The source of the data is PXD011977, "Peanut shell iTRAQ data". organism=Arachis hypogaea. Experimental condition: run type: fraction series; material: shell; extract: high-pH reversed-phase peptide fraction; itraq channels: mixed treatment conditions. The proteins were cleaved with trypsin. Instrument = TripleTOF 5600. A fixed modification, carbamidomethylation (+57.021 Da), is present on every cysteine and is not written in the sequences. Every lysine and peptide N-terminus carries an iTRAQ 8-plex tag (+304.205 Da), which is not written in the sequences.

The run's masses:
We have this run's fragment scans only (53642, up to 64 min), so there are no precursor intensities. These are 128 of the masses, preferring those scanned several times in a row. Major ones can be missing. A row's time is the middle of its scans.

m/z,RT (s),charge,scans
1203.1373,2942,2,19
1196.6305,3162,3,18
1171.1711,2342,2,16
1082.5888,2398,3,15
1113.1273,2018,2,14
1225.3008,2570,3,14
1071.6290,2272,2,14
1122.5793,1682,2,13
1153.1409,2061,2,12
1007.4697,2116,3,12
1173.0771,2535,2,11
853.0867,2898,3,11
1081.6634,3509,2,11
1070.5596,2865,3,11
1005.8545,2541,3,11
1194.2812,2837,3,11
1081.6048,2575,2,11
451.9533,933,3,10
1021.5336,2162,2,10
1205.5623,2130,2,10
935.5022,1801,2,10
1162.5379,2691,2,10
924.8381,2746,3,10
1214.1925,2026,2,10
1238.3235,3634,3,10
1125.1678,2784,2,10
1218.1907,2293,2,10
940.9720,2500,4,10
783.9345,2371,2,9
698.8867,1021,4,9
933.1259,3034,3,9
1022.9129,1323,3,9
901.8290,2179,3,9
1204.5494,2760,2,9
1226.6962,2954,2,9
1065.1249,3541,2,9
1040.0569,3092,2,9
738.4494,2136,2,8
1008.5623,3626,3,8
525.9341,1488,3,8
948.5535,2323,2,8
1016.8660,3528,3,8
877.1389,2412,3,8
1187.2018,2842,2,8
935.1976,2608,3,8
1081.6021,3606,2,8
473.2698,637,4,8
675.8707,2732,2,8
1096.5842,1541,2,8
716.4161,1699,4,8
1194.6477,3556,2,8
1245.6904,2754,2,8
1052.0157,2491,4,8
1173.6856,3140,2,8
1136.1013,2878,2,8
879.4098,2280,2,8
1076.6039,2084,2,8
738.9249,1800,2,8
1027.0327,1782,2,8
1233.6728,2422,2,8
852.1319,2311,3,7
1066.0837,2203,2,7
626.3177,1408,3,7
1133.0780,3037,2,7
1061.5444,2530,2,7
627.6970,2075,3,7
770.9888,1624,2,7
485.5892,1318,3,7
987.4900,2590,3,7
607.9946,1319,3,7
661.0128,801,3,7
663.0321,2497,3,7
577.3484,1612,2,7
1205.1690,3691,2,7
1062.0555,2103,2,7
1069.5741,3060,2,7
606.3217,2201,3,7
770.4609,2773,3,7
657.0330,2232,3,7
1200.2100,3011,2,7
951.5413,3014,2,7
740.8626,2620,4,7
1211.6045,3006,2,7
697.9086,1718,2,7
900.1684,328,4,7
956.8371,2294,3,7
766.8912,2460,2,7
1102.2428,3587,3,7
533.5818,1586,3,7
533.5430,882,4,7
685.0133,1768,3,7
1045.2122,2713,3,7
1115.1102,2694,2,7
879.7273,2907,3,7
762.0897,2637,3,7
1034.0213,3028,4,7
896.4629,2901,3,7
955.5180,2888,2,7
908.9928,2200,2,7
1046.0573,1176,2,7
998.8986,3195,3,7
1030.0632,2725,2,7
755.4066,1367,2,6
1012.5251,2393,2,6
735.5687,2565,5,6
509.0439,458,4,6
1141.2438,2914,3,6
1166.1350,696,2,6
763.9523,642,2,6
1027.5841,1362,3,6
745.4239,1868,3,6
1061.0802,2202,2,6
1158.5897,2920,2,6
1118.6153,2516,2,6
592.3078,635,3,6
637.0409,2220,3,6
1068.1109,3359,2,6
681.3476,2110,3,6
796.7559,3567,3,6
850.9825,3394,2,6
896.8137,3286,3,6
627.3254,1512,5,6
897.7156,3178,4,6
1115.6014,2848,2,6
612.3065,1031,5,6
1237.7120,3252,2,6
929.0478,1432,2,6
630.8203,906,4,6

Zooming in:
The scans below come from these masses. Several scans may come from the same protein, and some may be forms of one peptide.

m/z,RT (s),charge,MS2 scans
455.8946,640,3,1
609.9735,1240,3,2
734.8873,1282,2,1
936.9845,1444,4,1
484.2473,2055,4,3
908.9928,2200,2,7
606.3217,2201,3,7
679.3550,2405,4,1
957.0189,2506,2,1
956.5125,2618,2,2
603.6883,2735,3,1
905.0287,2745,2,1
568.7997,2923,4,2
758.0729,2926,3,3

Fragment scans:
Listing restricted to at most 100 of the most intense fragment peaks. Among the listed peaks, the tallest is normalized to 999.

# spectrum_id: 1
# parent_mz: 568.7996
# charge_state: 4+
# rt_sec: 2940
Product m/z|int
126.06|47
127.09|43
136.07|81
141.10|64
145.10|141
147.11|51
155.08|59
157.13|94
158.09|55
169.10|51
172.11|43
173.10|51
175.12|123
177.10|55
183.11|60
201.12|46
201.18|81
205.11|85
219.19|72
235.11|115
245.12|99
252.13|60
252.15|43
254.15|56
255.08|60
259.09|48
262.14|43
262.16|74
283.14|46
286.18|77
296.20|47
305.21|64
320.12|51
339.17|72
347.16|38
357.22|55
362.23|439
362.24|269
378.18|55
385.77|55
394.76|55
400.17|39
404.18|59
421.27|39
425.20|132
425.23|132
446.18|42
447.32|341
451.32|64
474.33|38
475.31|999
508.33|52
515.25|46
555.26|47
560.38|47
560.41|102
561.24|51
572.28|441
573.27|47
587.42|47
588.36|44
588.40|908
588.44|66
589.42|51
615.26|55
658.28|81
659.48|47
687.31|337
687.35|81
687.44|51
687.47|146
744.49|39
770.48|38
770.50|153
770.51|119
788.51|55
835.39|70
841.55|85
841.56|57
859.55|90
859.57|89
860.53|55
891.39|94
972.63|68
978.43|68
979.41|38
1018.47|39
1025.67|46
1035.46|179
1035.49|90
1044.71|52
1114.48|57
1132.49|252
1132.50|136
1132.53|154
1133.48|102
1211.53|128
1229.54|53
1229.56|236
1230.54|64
Matched peaks:
- y(1) +R, 175.12
- y(4) +FYS, 572.28
- y(5) +D, 687.31
- y(7) +GF, 891.39
- y(8) +S, 978.43
- y(9) +G, 1035.46
- y(10) +P, 1132.50
- y(11) +P, 1229.56
- b(1) +G, 362.23
- b(2) +L, 475.31
- b(3) +L, 588.40
- b(4) +V, 687.47
- b(5) +T, 788.51
- b(6) +A, 859.55
- b(7) +I, 972.63
- y(1)-NH3, 158.09
- y(2)-NH3, 245.12
- y(4)-NH3, 555.26
- y(10)-H2O, 1114.48
- y(11)-H2O, 1211.53
- b(5)-H2O, 770.51
- b(6)-H2O, 841.55
- b(8)-H2O, 1025.67
- a(2), 447.32
- a(3), 560.41
- a(4), 659.48
- int. PG-CO, 127.09
- int. PG, 155.08
- int. AP, 169.10
- int. VT, 201.12
- int. GFD, 320.12
- int. PPGS, 339.17
- Imm-Y, 136.07
- whole tag, 305.21
Top hit: GLLVTAIAPPGSGFDFYSR (confidence 99%)
Source protein: Isomerase (Ahy_A02g006096, A0A445E971)

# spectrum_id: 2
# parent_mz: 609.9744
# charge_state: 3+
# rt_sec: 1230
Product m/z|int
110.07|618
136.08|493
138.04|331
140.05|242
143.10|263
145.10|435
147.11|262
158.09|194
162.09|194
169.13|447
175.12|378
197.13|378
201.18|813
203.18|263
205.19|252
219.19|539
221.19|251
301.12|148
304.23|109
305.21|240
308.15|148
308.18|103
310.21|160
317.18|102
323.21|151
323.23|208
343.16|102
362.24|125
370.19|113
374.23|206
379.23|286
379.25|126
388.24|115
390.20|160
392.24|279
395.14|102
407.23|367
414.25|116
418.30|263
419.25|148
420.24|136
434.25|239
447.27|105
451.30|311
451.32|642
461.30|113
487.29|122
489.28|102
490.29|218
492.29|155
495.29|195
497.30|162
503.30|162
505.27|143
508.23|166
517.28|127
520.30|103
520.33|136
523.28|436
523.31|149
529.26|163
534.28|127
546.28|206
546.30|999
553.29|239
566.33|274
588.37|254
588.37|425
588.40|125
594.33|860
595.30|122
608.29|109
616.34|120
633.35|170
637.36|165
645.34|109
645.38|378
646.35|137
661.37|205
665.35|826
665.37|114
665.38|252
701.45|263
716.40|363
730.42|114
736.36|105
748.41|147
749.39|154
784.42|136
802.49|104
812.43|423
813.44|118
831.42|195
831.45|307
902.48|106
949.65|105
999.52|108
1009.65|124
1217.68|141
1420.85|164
Matched peaks:
- y(1) +R, 175.12
- y(4) +GSA, 390.20
- y(5) +V, 489.28
- y(6) +G, 546.30
- y(7) +V, 645.38
- y(8) +A, 716.40
- y(9) +N[+0.9840], 831.42
- y(10) +A, 902.48
- b(1) +S, 392.24
- b(2) +M, 523.28
- b(3) +A, 594.33
- b(4) +A, 665.37
- b(5) +F, 812.43
- y(1)-NH3, 158.09
- y(6)-NH3, 529.26
- b(2)-H2O, 505.27
- a(2), 495.29
- a(3), 566.33
- int. N[+0.9840]AVG, 343.16
Top hit: SMAAFNAN[+0.9840]AVGVGSAR (confidence 95%)
Source protein: GB1/RHD3-type G domain-containing protein (Ahy_A03g011504, A0A445DQX3)

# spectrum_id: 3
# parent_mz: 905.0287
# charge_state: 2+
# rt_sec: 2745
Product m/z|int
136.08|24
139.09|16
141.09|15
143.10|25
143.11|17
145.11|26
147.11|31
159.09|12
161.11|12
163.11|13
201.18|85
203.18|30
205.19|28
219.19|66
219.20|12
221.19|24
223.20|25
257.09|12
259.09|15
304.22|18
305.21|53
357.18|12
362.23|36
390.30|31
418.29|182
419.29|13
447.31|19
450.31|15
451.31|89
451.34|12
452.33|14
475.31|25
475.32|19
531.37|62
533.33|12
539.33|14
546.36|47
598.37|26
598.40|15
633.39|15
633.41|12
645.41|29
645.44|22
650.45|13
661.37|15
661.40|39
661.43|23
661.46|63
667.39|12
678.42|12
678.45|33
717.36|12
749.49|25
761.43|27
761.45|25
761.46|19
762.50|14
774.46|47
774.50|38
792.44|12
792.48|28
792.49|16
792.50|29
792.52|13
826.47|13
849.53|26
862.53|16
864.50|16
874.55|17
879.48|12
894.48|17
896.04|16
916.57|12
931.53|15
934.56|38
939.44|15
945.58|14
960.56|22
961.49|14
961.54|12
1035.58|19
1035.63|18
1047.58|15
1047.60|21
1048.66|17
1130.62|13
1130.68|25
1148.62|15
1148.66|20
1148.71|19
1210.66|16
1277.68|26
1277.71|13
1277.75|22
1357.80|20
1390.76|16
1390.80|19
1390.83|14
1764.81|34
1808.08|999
Matched peaks:
- y(1) +K, 451.31
- y(3) +PL, 661.46
- y(4) +T, 762.50
- y(5) +S, 849.53
- y(6) +W, 1035.63
- y(7) +L, 1148.71
- b(1) +G, 362.23
- b(2) +L, 475.32
- b(3) +W, 661.40
- b(4) +L, 774.50
- b(5) +W, 960.56
- b(6) +S, 1047.60
- b(7) +T, 1148.66
- y(7)-H2O, 1130.68
- b(7)-H2O, 1130.62
- a(2), 447.31
- a(3), 633.41
- parent-H2O++, 896.04
- Imm-W, 159.09
Top hit: GLWLWSTPLK (confidence 90%)
Source protein: GB1/RHD3-type G domain-containing protein (Ahy_A03g011504, A0A445DQX3)

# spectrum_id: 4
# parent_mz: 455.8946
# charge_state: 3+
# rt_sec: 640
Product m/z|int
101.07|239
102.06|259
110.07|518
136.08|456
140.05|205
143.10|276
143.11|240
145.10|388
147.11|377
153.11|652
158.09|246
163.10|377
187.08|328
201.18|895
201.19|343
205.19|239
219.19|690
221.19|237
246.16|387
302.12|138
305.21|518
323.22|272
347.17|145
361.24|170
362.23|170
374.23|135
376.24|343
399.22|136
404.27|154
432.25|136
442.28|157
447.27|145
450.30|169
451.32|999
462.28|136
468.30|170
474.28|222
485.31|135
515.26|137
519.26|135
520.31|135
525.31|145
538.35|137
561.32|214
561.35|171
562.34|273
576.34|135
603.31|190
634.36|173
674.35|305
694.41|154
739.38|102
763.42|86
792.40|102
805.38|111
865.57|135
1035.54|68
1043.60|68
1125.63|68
Matched peaks:
- y(2) +AR, 246.16
- y(4) +LD, 474.28
- y(5) +E, 603.31
- y(6) +A, 674.35
- y(7) +M, 805.38
- b(3) +AGQ, 561.32
- Imm-Q, 101.07
- Imm-E, 102.06
- whole tag, 305.21
Top hit: AGQMAELDAR (confidence 90%)
Source protein: Myosin-12 (Ahy_A07g036095, A0A445CF87)

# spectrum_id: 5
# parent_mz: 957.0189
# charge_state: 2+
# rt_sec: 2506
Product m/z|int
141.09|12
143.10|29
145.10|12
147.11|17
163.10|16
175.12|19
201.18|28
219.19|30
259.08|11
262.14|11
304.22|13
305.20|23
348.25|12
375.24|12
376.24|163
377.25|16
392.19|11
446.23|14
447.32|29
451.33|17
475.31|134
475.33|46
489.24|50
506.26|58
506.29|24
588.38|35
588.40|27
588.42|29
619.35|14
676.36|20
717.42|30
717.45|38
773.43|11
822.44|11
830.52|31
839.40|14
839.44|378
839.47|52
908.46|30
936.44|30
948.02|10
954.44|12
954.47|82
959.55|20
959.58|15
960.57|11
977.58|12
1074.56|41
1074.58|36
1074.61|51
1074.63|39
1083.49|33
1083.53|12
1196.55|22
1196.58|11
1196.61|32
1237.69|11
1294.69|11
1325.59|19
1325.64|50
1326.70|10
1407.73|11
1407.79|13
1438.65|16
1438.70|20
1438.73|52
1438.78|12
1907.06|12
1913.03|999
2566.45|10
Matched peaks:
- y(1) +R, 175.12
- y(5), 619.35
- y(6) +G, 676.36
- y(7) +Y, 839.44
- y(8) +N[+0.9840], 954.47
- y(9) +E, 1083.49
- y(10) +L, 1196.58
- y(11) +E, 1325.64
- y(12) +I, 1438.73
- b(1) +A, 376.24
- b(3) +VI, 588.40
- b(4) +E, 717.45
- b(5) +L, 830.52
- b(6) +E, 959.58
- b(7) +N[+0.9840], 1074.61
- b(9) +YG, 1294.69
- b(10) +L, 1407.79
- y(3)-NH3, 392.19
- y(4)-NH3, 489.24
- a(1), 348.25
- a(2), 447.32
- parent-H2O++, 948.02
- parent, 1913.03
Top hit: AVIELEN[+0.9840]YGLPFSR (confidence 99%)
Source protein: Succinate dehydrogenase [ubiquinone] flavoprotein subunit, mitochondrial (Ahy_Scaffold1g106774, A0A444WS55)

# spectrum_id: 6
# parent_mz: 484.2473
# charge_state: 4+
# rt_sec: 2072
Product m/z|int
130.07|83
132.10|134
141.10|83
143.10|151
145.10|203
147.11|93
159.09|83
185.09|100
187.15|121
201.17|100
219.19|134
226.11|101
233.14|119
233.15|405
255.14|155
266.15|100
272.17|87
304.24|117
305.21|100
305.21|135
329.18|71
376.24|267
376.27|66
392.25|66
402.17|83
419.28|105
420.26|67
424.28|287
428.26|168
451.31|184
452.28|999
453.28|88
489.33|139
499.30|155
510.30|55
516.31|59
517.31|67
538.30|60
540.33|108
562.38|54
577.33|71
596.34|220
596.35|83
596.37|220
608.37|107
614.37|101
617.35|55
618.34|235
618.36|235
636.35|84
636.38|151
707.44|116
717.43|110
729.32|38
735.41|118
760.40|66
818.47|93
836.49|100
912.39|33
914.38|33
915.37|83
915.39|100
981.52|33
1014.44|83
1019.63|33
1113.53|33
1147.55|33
Matched peaks: no ion series assigned
Top hit: none found

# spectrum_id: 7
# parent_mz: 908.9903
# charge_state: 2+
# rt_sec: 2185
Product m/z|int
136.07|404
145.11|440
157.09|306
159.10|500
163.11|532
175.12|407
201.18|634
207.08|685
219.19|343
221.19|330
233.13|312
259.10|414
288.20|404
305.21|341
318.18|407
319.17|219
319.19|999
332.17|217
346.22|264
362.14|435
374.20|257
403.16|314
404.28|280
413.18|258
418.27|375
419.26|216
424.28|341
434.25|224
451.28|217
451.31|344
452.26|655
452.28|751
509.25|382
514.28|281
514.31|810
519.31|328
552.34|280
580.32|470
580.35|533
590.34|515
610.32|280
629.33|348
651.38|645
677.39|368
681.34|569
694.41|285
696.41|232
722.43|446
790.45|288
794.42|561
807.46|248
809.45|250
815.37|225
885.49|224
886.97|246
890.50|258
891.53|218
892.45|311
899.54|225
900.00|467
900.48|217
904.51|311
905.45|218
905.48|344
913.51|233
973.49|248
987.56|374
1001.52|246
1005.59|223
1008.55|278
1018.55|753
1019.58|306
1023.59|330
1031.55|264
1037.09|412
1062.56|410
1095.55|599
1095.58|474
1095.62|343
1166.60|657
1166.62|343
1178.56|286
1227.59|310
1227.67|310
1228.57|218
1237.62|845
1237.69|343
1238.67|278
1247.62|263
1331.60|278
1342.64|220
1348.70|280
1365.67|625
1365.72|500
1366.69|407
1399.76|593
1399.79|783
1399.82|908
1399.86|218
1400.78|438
Matched peaks:
- y(1) +R, 175.12
- y(5), 509.25
- y(7) +AT, 681.34
- y(8) +L, 794.42
- y(10) +TI, 1008.55
- y(11) +S, 1095.58
- y(12) +A, 1166.62
- y(14) +QA, 1365.72
- b(1) +F, 452.28
- b(2) +Q, 580.35
- b(3) +A, 651.38
- b(4) +A, 722.43
- b(5) +S, 809.45
- b(7) +TI, 1023.59
- y(7)-H2O++, 332.17
- y(13)-H2O++, 610.32
- y(14)-NH3, 1348.70
- b(7)-H2O, 1005.59
- a(1), 424.28
- a(2), 552.34
- parent-H2O++, 900.00
- parent-NH3++, 900.48
- Imm-Y, 136.07
- whole tag, 305.21
Top hit: FQAASTILATGGYGR (confidence 99%)
Source protein: Succinate dehydrogenase [ubiquinone] flavoprotein subunit, mitochondrial (Ahy_Scaffold1g106774, A0A444WS55)

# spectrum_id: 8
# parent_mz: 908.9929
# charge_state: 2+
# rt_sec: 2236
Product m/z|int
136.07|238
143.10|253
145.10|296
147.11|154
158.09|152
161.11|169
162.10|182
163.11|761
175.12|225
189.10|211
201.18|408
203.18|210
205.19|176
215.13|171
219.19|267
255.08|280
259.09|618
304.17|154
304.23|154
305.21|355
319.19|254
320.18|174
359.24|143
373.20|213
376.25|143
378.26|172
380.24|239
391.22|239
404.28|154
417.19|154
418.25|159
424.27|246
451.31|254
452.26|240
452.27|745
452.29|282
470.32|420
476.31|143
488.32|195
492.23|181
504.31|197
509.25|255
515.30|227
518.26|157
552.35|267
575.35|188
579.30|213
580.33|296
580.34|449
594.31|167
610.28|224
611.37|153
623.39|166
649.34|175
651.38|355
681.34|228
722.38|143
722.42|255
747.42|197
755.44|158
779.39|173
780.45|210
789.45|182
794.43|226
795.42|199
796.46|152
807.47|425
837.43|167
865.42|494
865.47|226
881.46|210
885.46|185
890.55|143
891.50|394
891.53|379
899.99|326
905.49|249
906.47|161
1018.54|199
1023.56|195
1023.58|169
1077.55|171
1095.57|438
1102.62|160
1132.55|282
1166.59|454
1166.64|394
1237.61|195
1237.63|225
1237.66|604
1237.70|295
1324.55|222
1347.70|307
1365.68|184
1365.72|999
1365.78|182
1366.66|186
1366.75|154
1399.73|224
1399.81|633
Same precursor as scan 7. The peaks in common include that scan's b(4), b(7), y(1), y(5), y(7), y(8), y(11) and y(14).
Matched peaks:
- y(1) +R, 175.12
- y(5), 509.25
- y(7) +AT, 681.34
- y(8) +L, 794.43
- y(11) +STI, 1095.57
- y(12) +A, 1166.64
- y(13) +A, 1237.66
- y(14) +Q, 1365.72
- b(1) +F, 452.27
- b(2) +Q, 580.34
- b(3) +A, 651.38
- b(4) +A, 722.42
- b(7) +STI, 1023.58
- b(11), 1365.78
- y(5)-NH3, 492.23
- y(11)-H2O, 1077.55
- y(14)-H2O, 1347.70
- a(2), 552.35
- a(3), 623.39
- parent-H2O++, 899.99
- Imm-Y, 136.07
Top hit: FQAASTILATGGYGR (confidence 99%)
Source protein: Succinate dehydrogenase [ubiquinone] flavoprotein subunit, mitochondrial (Ahy_Scaffold1g106774, A0A444WS55)

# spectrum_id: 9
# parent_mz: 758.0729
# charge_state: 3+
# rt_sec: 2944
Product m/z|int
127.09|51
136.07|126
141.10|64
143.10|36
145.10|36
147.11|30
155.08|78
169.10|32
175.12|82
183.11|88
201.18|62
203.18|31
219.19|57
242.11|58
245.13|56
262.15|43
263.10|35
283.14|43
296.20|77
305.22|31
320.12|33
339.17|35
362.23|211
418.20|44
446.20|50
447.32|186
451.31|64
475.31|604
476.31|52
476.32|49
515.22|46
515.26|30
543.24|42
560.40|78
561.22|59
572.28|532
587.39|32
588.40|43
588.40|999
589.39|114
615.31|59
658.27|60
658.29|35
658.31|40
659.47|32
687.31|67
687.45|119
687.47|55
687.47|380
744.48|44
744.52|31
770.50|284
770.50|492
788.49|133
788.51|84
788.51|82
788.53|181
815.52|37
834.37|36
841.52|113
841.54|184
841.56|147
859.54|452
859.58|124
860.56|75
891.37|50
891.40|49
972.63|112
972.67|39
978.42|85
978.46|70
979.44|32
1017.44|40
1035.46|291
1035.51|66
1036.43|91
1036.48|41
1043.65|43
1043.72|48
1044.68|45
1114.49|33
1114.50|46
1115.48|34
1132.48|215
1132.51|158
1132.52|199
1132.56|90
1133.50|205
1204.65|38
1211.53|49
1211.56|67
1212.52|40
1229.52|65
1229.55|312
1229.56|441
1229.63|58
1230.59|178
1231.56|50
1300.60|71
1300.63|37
Same neutral mass as scan 1, at another charge and at about the same time. Shared peaks include scan 1's y(1), y(4), y(5), y(7), y(8), y(9), y(10) and y(11).
Matched peaks:
- y(1) +R, 175.12
- y(2) +S, 262.15
- y(4) +FY, 572.28
- y(5) +D, 687.31
- y(6) +F, 834.37
- y(7) +G, 891.40
- y(7)++, 446.20
- y(8) +S, 978.42
- y(9) +G, 1035.46
- y(10) +P, 1132.51
- y(11) +P, 1229.56
- y(12) +A, 1300.60
- b(1) +G, 362.23
- b(2) +L, 475.31
- b(3) +L, 588.40
- b(4) +V, 687.47
- b(5) +T, 788.51
- b(6) +A, 859.54
- b(7) +I, 972.63
- y(2)-NH3, 245.13
- y(9)-H2O, 1017.44
- y(10)-H2O, 1114.49
- y(10)-NH3, 1115.48
- y(11)-H2O, 1211.53
- y(11)-NH3, 1212.52
- b(5)-H2O, 770.50
- b(6)-H2O, 841.54
- a(2), 447.32
- a(3), 560.40
- int. PG-CO, 127.09
- int. AP-CO, 141.10
- int. PG, 155.08
- int. AP, 169.10
- int. PGS, 242.11
- int. FD, 263.10
- int. GFD, 320.12
- int. PPGS, 339.17
- Imm-Y, 136.07
Top hit: GLLVTAIAPPGSGFDFYSR (confidence 99%)
Source protein: Isomerase (Ahy_A02g006096, A0A445E971)

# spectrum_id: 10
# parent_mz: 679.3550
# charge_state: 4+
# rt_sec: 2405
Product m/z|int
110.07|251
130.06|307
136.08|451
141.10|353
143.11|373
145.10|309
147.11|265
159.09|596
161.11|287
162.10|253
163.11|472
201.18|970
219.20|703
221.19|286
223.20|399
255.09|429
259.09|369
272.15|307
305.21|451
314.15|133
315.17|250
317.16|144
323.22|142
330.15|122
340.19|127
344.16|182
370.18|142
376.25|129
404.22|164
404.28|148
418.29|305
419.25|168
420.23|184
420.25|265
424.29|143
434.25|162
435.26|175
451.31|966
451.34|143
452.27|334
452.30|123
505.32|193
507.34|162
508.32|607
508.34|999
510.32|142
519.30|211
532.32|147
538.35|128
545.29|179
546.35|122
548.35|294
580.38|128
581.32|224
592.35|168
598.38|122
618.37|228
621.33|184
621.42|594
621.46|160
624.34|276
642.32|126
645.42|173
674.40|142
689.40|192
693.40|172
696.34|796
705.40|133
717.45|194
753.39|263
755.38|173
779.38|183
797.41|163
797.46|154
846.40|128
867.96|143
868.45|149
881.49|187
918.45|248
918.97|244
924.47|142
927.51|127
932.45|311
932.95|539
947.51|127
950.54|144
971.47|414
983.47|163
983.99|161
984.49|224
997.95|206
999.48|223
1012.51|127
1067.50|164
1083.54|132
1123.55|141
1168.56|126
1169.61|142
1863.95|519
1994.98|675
Matched peaks:
- y(1) +K, 451.31
- y(2) +G, 508.34
- y(3) +L, 621.42
- b(1) +F, 452.27
- b(2) +E, 581.32
- b(3) +D, 696.34
- b(5) +TW, 983.47
- b(12)++, 932.45
- b(13)++ +M, 997.95
- b(4)-H2O, 779.38
- b(16)-H2O++, 1123.55
- a(1), 424.29
- Imm-W, 159.09
- whole tag, 305.21
- b(12)++ iso1, 932.95
Top hit: FEDTWQEQRPIEMVLGK (confidence 99%)
Source protein: peptidylprolyl isomerase (Ahy_A06g027817, A0A445CPW1)

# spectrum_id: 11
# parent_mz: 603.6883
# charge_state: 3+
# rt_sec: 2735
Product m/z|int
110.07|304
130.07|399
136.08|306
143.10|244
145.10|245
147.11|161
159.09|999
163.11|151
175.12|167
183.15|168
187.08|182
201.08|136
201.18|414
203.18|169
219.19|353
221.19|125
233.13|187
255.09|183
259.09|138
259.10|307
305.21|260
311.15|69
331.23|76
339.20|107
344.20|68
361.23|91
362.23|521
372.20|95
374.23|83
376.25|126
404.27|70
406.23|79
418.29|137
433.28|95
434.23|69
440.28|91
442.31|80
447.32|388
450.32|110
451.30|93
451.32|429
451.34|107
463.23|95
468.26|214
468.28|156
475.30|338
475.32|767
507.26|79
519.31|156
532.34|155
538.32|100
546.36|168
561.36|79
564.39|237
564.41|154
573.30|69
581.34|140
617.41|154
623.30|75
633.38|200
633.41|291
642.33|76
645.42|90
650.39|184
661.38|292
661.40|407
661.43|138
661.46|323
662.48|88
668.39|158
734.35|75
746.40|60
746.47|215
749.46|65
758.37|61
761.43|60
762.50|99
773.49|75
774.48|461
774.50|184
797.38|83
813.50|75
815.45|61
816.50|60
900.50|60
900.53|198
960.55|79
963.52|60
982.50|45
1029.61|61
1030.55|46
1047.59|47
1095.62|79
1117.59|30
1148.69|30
Same neutral mass as scan 3, in a different charge state and at about the same time. The peaks in common include scan 3's b(3), b(4), b(5), b(6), y(1), y(3), y(4) and y(7).
Matched peaks:
- y(1) +K, 451.32
- y(2) +L, 564.41
- y(3) +P, 661.46
- y(3)++, 331.23
- y(4) +T, 762.50
- y(7) +LWS, 1148.69
- b(2) +GL, 475.32
- b(3) +W, 661.40
- b(4) +L, 774.48
- b(5) +W, 960.55
- b(6) +S, 1047.59
- a(2), 447.32
- a(3), 633.41
- Imm-W, 159.09
- whole tag, 305.21
Top hit: GLWLWSTPLK (confidence 99%)
Source protein: GB1/RHD3-type G domain-containing protein (Ahy_A03g011504, A0A445DQX3)

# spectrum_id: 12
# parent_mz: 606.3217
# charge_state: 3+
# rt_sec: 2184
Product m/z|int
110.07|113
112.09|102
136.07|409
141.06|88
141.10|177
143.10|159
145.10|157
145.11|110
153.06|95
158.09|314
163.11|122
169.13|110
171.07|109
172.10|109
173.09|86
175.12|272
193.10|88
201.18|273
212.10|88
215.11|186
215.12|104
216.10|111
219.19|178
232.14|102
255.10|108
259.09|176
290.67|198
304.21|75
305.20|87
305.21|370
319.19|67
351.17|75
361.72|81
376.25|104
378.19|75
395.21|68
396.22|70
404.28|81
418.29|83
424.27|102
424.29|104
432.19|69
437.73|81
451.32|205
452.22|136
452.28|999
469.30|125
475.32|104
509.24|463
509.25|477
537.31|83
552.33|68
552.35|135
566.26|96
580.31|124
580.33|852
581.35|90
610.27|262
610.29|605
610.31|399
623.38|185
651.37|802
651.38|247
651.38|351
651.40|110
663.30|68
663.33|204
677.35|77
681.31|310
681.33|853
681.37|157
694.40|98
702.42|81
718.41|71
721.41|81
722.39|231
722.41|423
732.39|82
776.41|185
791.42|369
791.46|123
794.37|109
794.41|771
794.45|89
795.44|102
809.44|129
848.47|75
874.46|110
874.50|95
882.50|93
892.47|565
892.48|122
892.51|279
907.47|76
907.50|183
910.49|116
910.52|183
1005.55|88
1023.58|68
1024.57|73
The same neutral mass as scan 7, at another charge and at about the same time. Shared peaks include scan 7's b(3), b(4), b(5), b(7), y(1), y(5), y(7) and y(8).
Matched peaks:
- y(1) +R, 175.12
- y(2) +G, 232.14
- y(3) +Y, 395.21
- y(4) +G, 452.22
- y(5) +G, 509.25
- y(6) +T, 610.29
- y(7) +A, 681.33
- y(8) +L, 794.41
- y(9) +I, 907.50
- b(1) +F, 452.28
- b(2) +Q, 580.33
- b(3) +A, 651.38
- b(4) +A, 722.41
- b(5) +S, 809.44
- b(6) +T, 910.49
- b(7) +I, 1023.58
- y(1)-NH3, 158.09
- y(2)-NH3, 215.11
- y(7)-H2O, 663.33
- y(8)-H2O, 776.41
- b(5)-H2O, 791.42
- b(6)-H2O, 892.48
- a(1), 424.29
- a(2), 552.35
- a(3), 623.38
- a(6), 882.50
- Imm-R-NH3, 112.09
- Imm-Y, 136.07
- whole tag, 305.21
Top hit: FQAASTILATGGYGR (confidence 99%)
Source protein: Succinate dehydrogenase [ubiquinone] flavoprotein subunit, mitochondrial (Ahy_Scaffold1g106774, A0A444WS55)

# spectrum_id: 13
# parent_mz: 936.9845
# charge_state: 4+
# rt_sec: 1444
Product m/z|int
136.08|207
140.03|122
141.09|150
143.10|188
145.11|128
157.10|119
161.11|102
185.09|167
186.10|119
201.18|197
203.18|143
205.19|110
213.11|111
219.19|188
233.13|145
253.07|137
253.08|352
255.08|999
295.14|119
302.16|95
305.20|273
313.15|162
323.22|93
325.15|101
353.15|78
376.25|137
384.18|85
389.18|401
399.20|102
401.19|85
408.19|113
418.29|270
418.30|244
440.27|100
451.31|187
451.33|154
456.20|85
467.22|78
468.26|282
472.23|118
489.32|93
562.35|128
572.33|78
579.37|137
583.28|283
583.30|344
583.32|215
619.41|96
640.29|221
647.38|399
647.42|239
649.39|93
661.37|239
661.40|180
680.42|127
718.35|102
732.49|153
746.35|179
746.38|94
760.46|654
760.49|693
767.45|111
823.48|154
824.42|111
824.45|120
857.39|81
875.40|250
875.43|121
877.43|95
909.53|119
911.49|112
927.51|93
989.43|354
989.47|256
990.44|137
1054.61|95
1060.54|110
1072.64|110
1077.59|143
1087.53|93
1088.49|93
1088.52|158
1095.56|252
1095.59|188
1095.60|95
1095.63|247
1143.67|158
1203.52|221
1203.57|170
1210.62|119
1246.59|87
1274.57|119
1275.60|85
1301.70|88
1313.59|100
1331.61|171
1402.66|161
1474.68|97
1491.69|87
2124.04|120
Matched peaks:
- y(1) +K, 451.33
- y(2) +Q, 579.37
- y(3) +T, 680.42
- y(4) +S, 767.45
- y(6) +GS, 911.49
- y(8) +PS, 1095.59
- y(9) +D, 1210.62
- b(1) +I, 418.30
- b(4) +TQL, 760.49
- b(7) +PSQ, 1072.64
- b(8) +A, 1143.67
- y(2)-NH3, 562.35
- y(8)-H2O, 1077.59
- b(7)-H2O, 1054.61
- a(3), 619.41
- a(4), 732.49
- Imm-Y, 136.08
Top hit: ITQLPSQATGYSAPYQPSGPSVDPSGSSTQK (confidence 90%)
Source protein: C3H1-type domain-containing protein (Ahy_A01g000939, A0A445ELS8)

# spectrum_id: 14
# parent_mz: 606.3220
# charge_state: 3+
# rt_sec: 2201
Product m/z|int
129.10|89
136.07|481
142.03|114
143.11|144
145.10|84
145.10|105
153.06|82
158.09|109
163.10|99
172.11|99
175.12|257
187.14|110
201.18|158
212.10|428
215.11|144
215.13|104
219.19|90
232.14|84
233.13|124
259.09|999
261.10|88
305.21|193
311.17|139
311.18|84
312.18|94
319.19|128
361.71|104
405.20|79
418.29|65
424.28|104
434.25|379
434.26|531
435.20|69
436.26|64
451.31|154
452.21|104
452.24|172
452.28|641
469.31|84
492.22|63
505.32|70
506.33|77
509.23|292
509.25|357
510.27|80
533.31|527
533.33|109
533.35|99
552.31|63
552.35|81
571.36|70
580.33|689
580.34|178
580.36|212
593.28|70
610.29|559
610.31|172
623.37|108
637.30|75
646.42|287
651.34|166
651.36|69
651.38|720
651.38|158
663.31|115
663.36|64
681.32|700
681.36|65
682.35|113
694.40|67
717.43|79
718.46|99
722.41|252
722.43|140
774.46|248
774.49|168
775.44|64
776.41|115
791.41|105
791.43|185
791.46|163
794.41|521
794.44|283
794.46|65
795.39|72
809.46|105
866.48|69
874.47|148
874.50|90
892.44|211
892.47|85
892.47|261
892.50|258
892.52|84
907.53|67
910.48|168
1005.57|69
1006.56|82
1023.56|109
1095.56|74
The same precursor as scan 12 and at about the same time. The peaks in common include scan 12's b(7), y(1), y(2), y(4), y(5), y(6), y(7) and y(8).
Matched peaks:
- y(1) +R, 175.12
- y(2) +G, 232.14
- y(4) +GY, 452.21
- y(5) +G, 509.25
- y(6) +T, 610.29
- y(7) +A, 681.32
- y(8) +L, 794.41
- y(11) +STI, 1095.56
- b(1) +F, 452.28
- b(2) +Q, 580.34
- b(3) +A, 651.38
- b(4) +A, 722.41
- b(5) +S, 809.46
- b(6) +T, 910.48
- b(7) +I, 1023.56
- y(1)-NH3, 158.09
- y(2)-NH3, 215.11
- y(4)-NH3, 435.20
- y(5)-NH3, 492.22
- y(6)-NH3, 593.28
- y(7)-H2O, 663.31
- y(8)-H2O, 776.41
- y(13)-H2O++, 610.31
- b(5)-H2O, 791.43
- b(6)-H2O, 892.47
- b(7)-H2O, 1005.57
- b(7)-NH3, 1006.56
- a(1), 424.28
- a(2), 552.35
- a(3), 623.37
- Imm-Y, 136.07
- whole tag, 305.21
Top hit: FQAASTILATGGYGR (confidence 99%)
Source protein: Succinate dehydrogenase [ubiquinone] flavoprotein subunit, mitochondrial (Ahy_Scaffold1g106774, A0A444WS55)

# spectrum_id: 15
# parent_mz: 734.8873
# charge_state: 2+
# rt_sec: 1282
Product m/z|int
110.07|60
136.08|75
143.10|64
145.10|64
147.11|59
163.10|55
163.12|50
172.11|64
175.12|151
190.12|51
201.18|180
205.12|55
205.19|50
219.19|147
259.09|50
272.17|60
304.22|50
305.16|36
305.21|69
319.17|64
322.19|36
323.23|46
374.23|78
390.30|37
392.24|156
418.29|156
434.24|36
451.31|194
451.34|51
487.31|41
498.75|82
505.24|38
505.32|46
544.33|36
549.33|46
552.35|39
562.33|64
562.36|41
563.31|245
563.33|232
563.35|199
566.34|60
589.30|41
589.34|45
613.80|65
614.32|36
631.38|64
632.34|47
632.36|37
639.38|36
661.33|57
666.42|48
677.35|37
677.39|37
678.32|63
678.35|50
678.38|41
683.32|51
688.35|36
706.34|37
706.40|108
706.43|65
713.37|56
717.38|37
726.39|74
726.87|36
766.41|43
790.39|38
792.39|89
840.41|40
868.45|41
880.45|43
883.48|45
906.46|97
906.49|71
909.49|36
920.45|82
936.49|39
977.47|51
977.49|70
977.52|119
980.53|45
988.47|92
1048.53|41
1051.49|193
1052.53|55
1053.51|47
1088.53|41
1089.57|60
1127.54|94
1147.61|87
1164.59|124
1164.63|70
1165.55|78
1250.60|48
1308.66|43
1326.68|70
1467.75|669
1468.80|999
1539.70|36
Matched peaks:
- y(1) +R, 175.12
- y(2) +F, 322.19
- y(5) +AAV, 563.33
- y(6) +N[+0.9840], 678.35
- y(7) +N, 792.39
- y(8) +Q, 920.45
- y(9) +M, 1051.49
- b(1) +I, 418.29
- b(2) +M, 549.33
- b(3) +Q, 677.39
- b(5) +NN[+0.9840], 906.46
- b(6) +A, 977.49
- b(7) +A, 1048.53
- b(8) +V, 1147.61
- y(2)-NH3, 305.16
- y(6)-NH3, 661.33
- a(1), 390.30
- parent-NH3++, 726.39
Top hit: IMQNN[+0.9840]AAVFR (confidence 99%)
Source protein: Succinate dehydrogenase [ubiquinone] flavoprotein subunit, mitochondrial (Ahy_Scaffold1g106774, A0A444WS55)

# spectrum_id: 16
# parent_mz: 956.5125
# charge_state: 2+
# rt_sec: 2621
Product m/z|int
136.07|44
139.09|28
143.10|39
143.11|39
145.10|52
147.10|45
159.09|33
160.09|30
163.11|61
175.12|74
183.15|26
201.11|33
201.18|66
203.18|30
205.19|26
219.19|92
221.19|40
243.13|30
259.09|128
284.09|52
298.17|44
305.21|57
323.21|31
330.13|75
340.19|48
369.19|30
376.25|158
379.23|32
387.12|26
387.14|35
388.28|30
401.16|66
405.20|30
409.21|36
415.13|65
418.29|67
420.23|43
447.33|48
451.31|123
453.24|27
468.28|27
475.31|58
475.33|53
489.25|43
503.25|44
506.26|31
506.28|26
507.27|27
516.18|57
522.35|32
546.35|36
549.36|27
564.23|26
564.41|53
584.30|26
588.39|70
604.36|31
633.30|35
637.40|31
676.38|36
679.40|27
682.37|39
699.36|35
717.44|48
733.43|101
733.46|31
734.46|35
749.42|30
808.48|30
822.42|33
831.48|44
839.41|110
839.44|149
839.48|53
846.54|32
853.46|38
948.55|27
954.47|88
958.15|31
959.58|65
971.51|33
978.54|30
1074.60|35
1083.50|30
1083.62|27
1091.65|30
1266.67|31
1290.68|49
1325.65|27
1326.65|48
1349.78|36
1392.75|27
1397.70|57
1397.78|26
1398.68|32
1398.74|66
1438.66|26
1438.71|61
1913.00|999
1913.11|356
Compared with scan 5, this peptide measures about 1.01 Da lighter. The peaks in common include scan 5's b(1), b(4), b(6), y(1) and y(7).
Matched peaks:
- y(1) +R, 175.12
- y(4) +PFS, 506.28
- y(6) +GL, 676.38
- y(7) +Y, 839.44
- y(7)++, 420.23
- b(1) +A, 376.25
- b(2) +V, 475.31
- b(4) +IE, 717.44
- b(6) +LE, 959.58
- y(4)-NH3, 489.25
- y(7)-NH3, 822.42
- a(2), 447.33
- Imm-Y, 136.07
Top hit: AVIELENYGLPFSR (confidence 90%)
Source protein: Succinate dehydrogenase [ubiquinone] flavoprotein subunit, mitochondrial (Ahy_Scaffold1g106774, A0A444WS55)

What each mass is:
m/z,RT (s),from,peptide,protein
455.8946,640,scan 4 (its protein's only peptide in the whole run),AGQMAELDAR,Myosin-12 (A0A445CF87) (rests on one peptide)
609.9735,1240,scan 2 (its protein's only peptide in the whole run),SMAAFNAN[+0.9840]AVGVGSAR,GB1/RHD3-type G domain-containing protein (A0A445DQX3) (rests on one peptide)
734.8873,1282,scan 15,IMQNN[+0.9840]AAVFR,"Succinate dehydrogenase [ubiquinone] flavoprotein subunit, mitochondrial (A0A444WS55)"
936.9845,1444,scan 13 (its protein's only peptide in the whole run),ITQLPSQATGYSAPYQPSGPSVDPSGSSTQK,C3H1-type domain-containing protein (A0A445ELS8) (rests on one peptide)
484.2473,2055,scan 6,unknown,-
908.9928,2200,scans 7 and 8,FQAASTILATGGYGR,"Succinate dehydrogenase [ubiquinone] flavoprotein subunit, mitochondrial (A0A444WS55)"
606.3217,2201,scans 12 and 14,FQAASTILATGGYGR,"Succinate dehydrogenase [ubiquinone] flavoprotein subunit, mitochondrial (A0A444WS55)"
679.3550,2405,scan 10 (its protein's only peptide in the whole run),FEDTWQEQRPIEMVLGK,peptidylprolyl isomerase (A0A445CPW1) (rests on one peptide)
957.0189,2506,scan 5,AVIELEN[+0.9840]YGLPFSR,"Succinate dehydrogenase [ubiquinone] flavoprotein subunit, mitochondrial (A0A444WS55)"
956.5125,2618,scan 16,AVIELENYGLPFSR,"Succinate dehydrogenase [ubiquinone] flavoprotein subunit, mitochondrial (A0A444WS55)"
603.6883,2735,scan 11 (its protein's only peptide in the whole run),GLWLWSTPLK,GB1/RHD3-type G domain-containing protein (A0A445DQX3) (rests on one peptide)
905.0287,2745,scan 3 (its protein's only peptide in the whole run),GLWLWSTPLK,GB1/RHD3-type G domain-containing protein (A0A445DQX3) (rests on one peptide)
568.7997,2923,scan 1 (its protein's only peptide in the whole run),GLLVTAIAPPGSGFDFYSR,Isomerase (A0A445E971) (rests on one peptide)
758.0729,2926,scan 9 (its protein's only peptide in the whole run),GLLVTAIAPPGSGFDFYSR,Isomerase (A0A445E971) (rests on one peptide)

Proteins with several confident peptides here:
- Scans 2, 3 and 11: 2 peptides of GB1/RHD3-type G domain-containing protein (Ahy_A03g011504, A0A445DQX3). These scans cover residues 106-115 and 388-403 of its 1060 residues.
- Scans 5, 7, 8, 12, 14, 15 and 16: 3 peptides of Succinate dehydrogenase [ubiquinone] flavoprotein subunit, mitochondrial (Ahy_Scaffold1g106774, A0A444WS55). These scans cover residues 134-147, 233-247 and 508-517 of its 634 residues.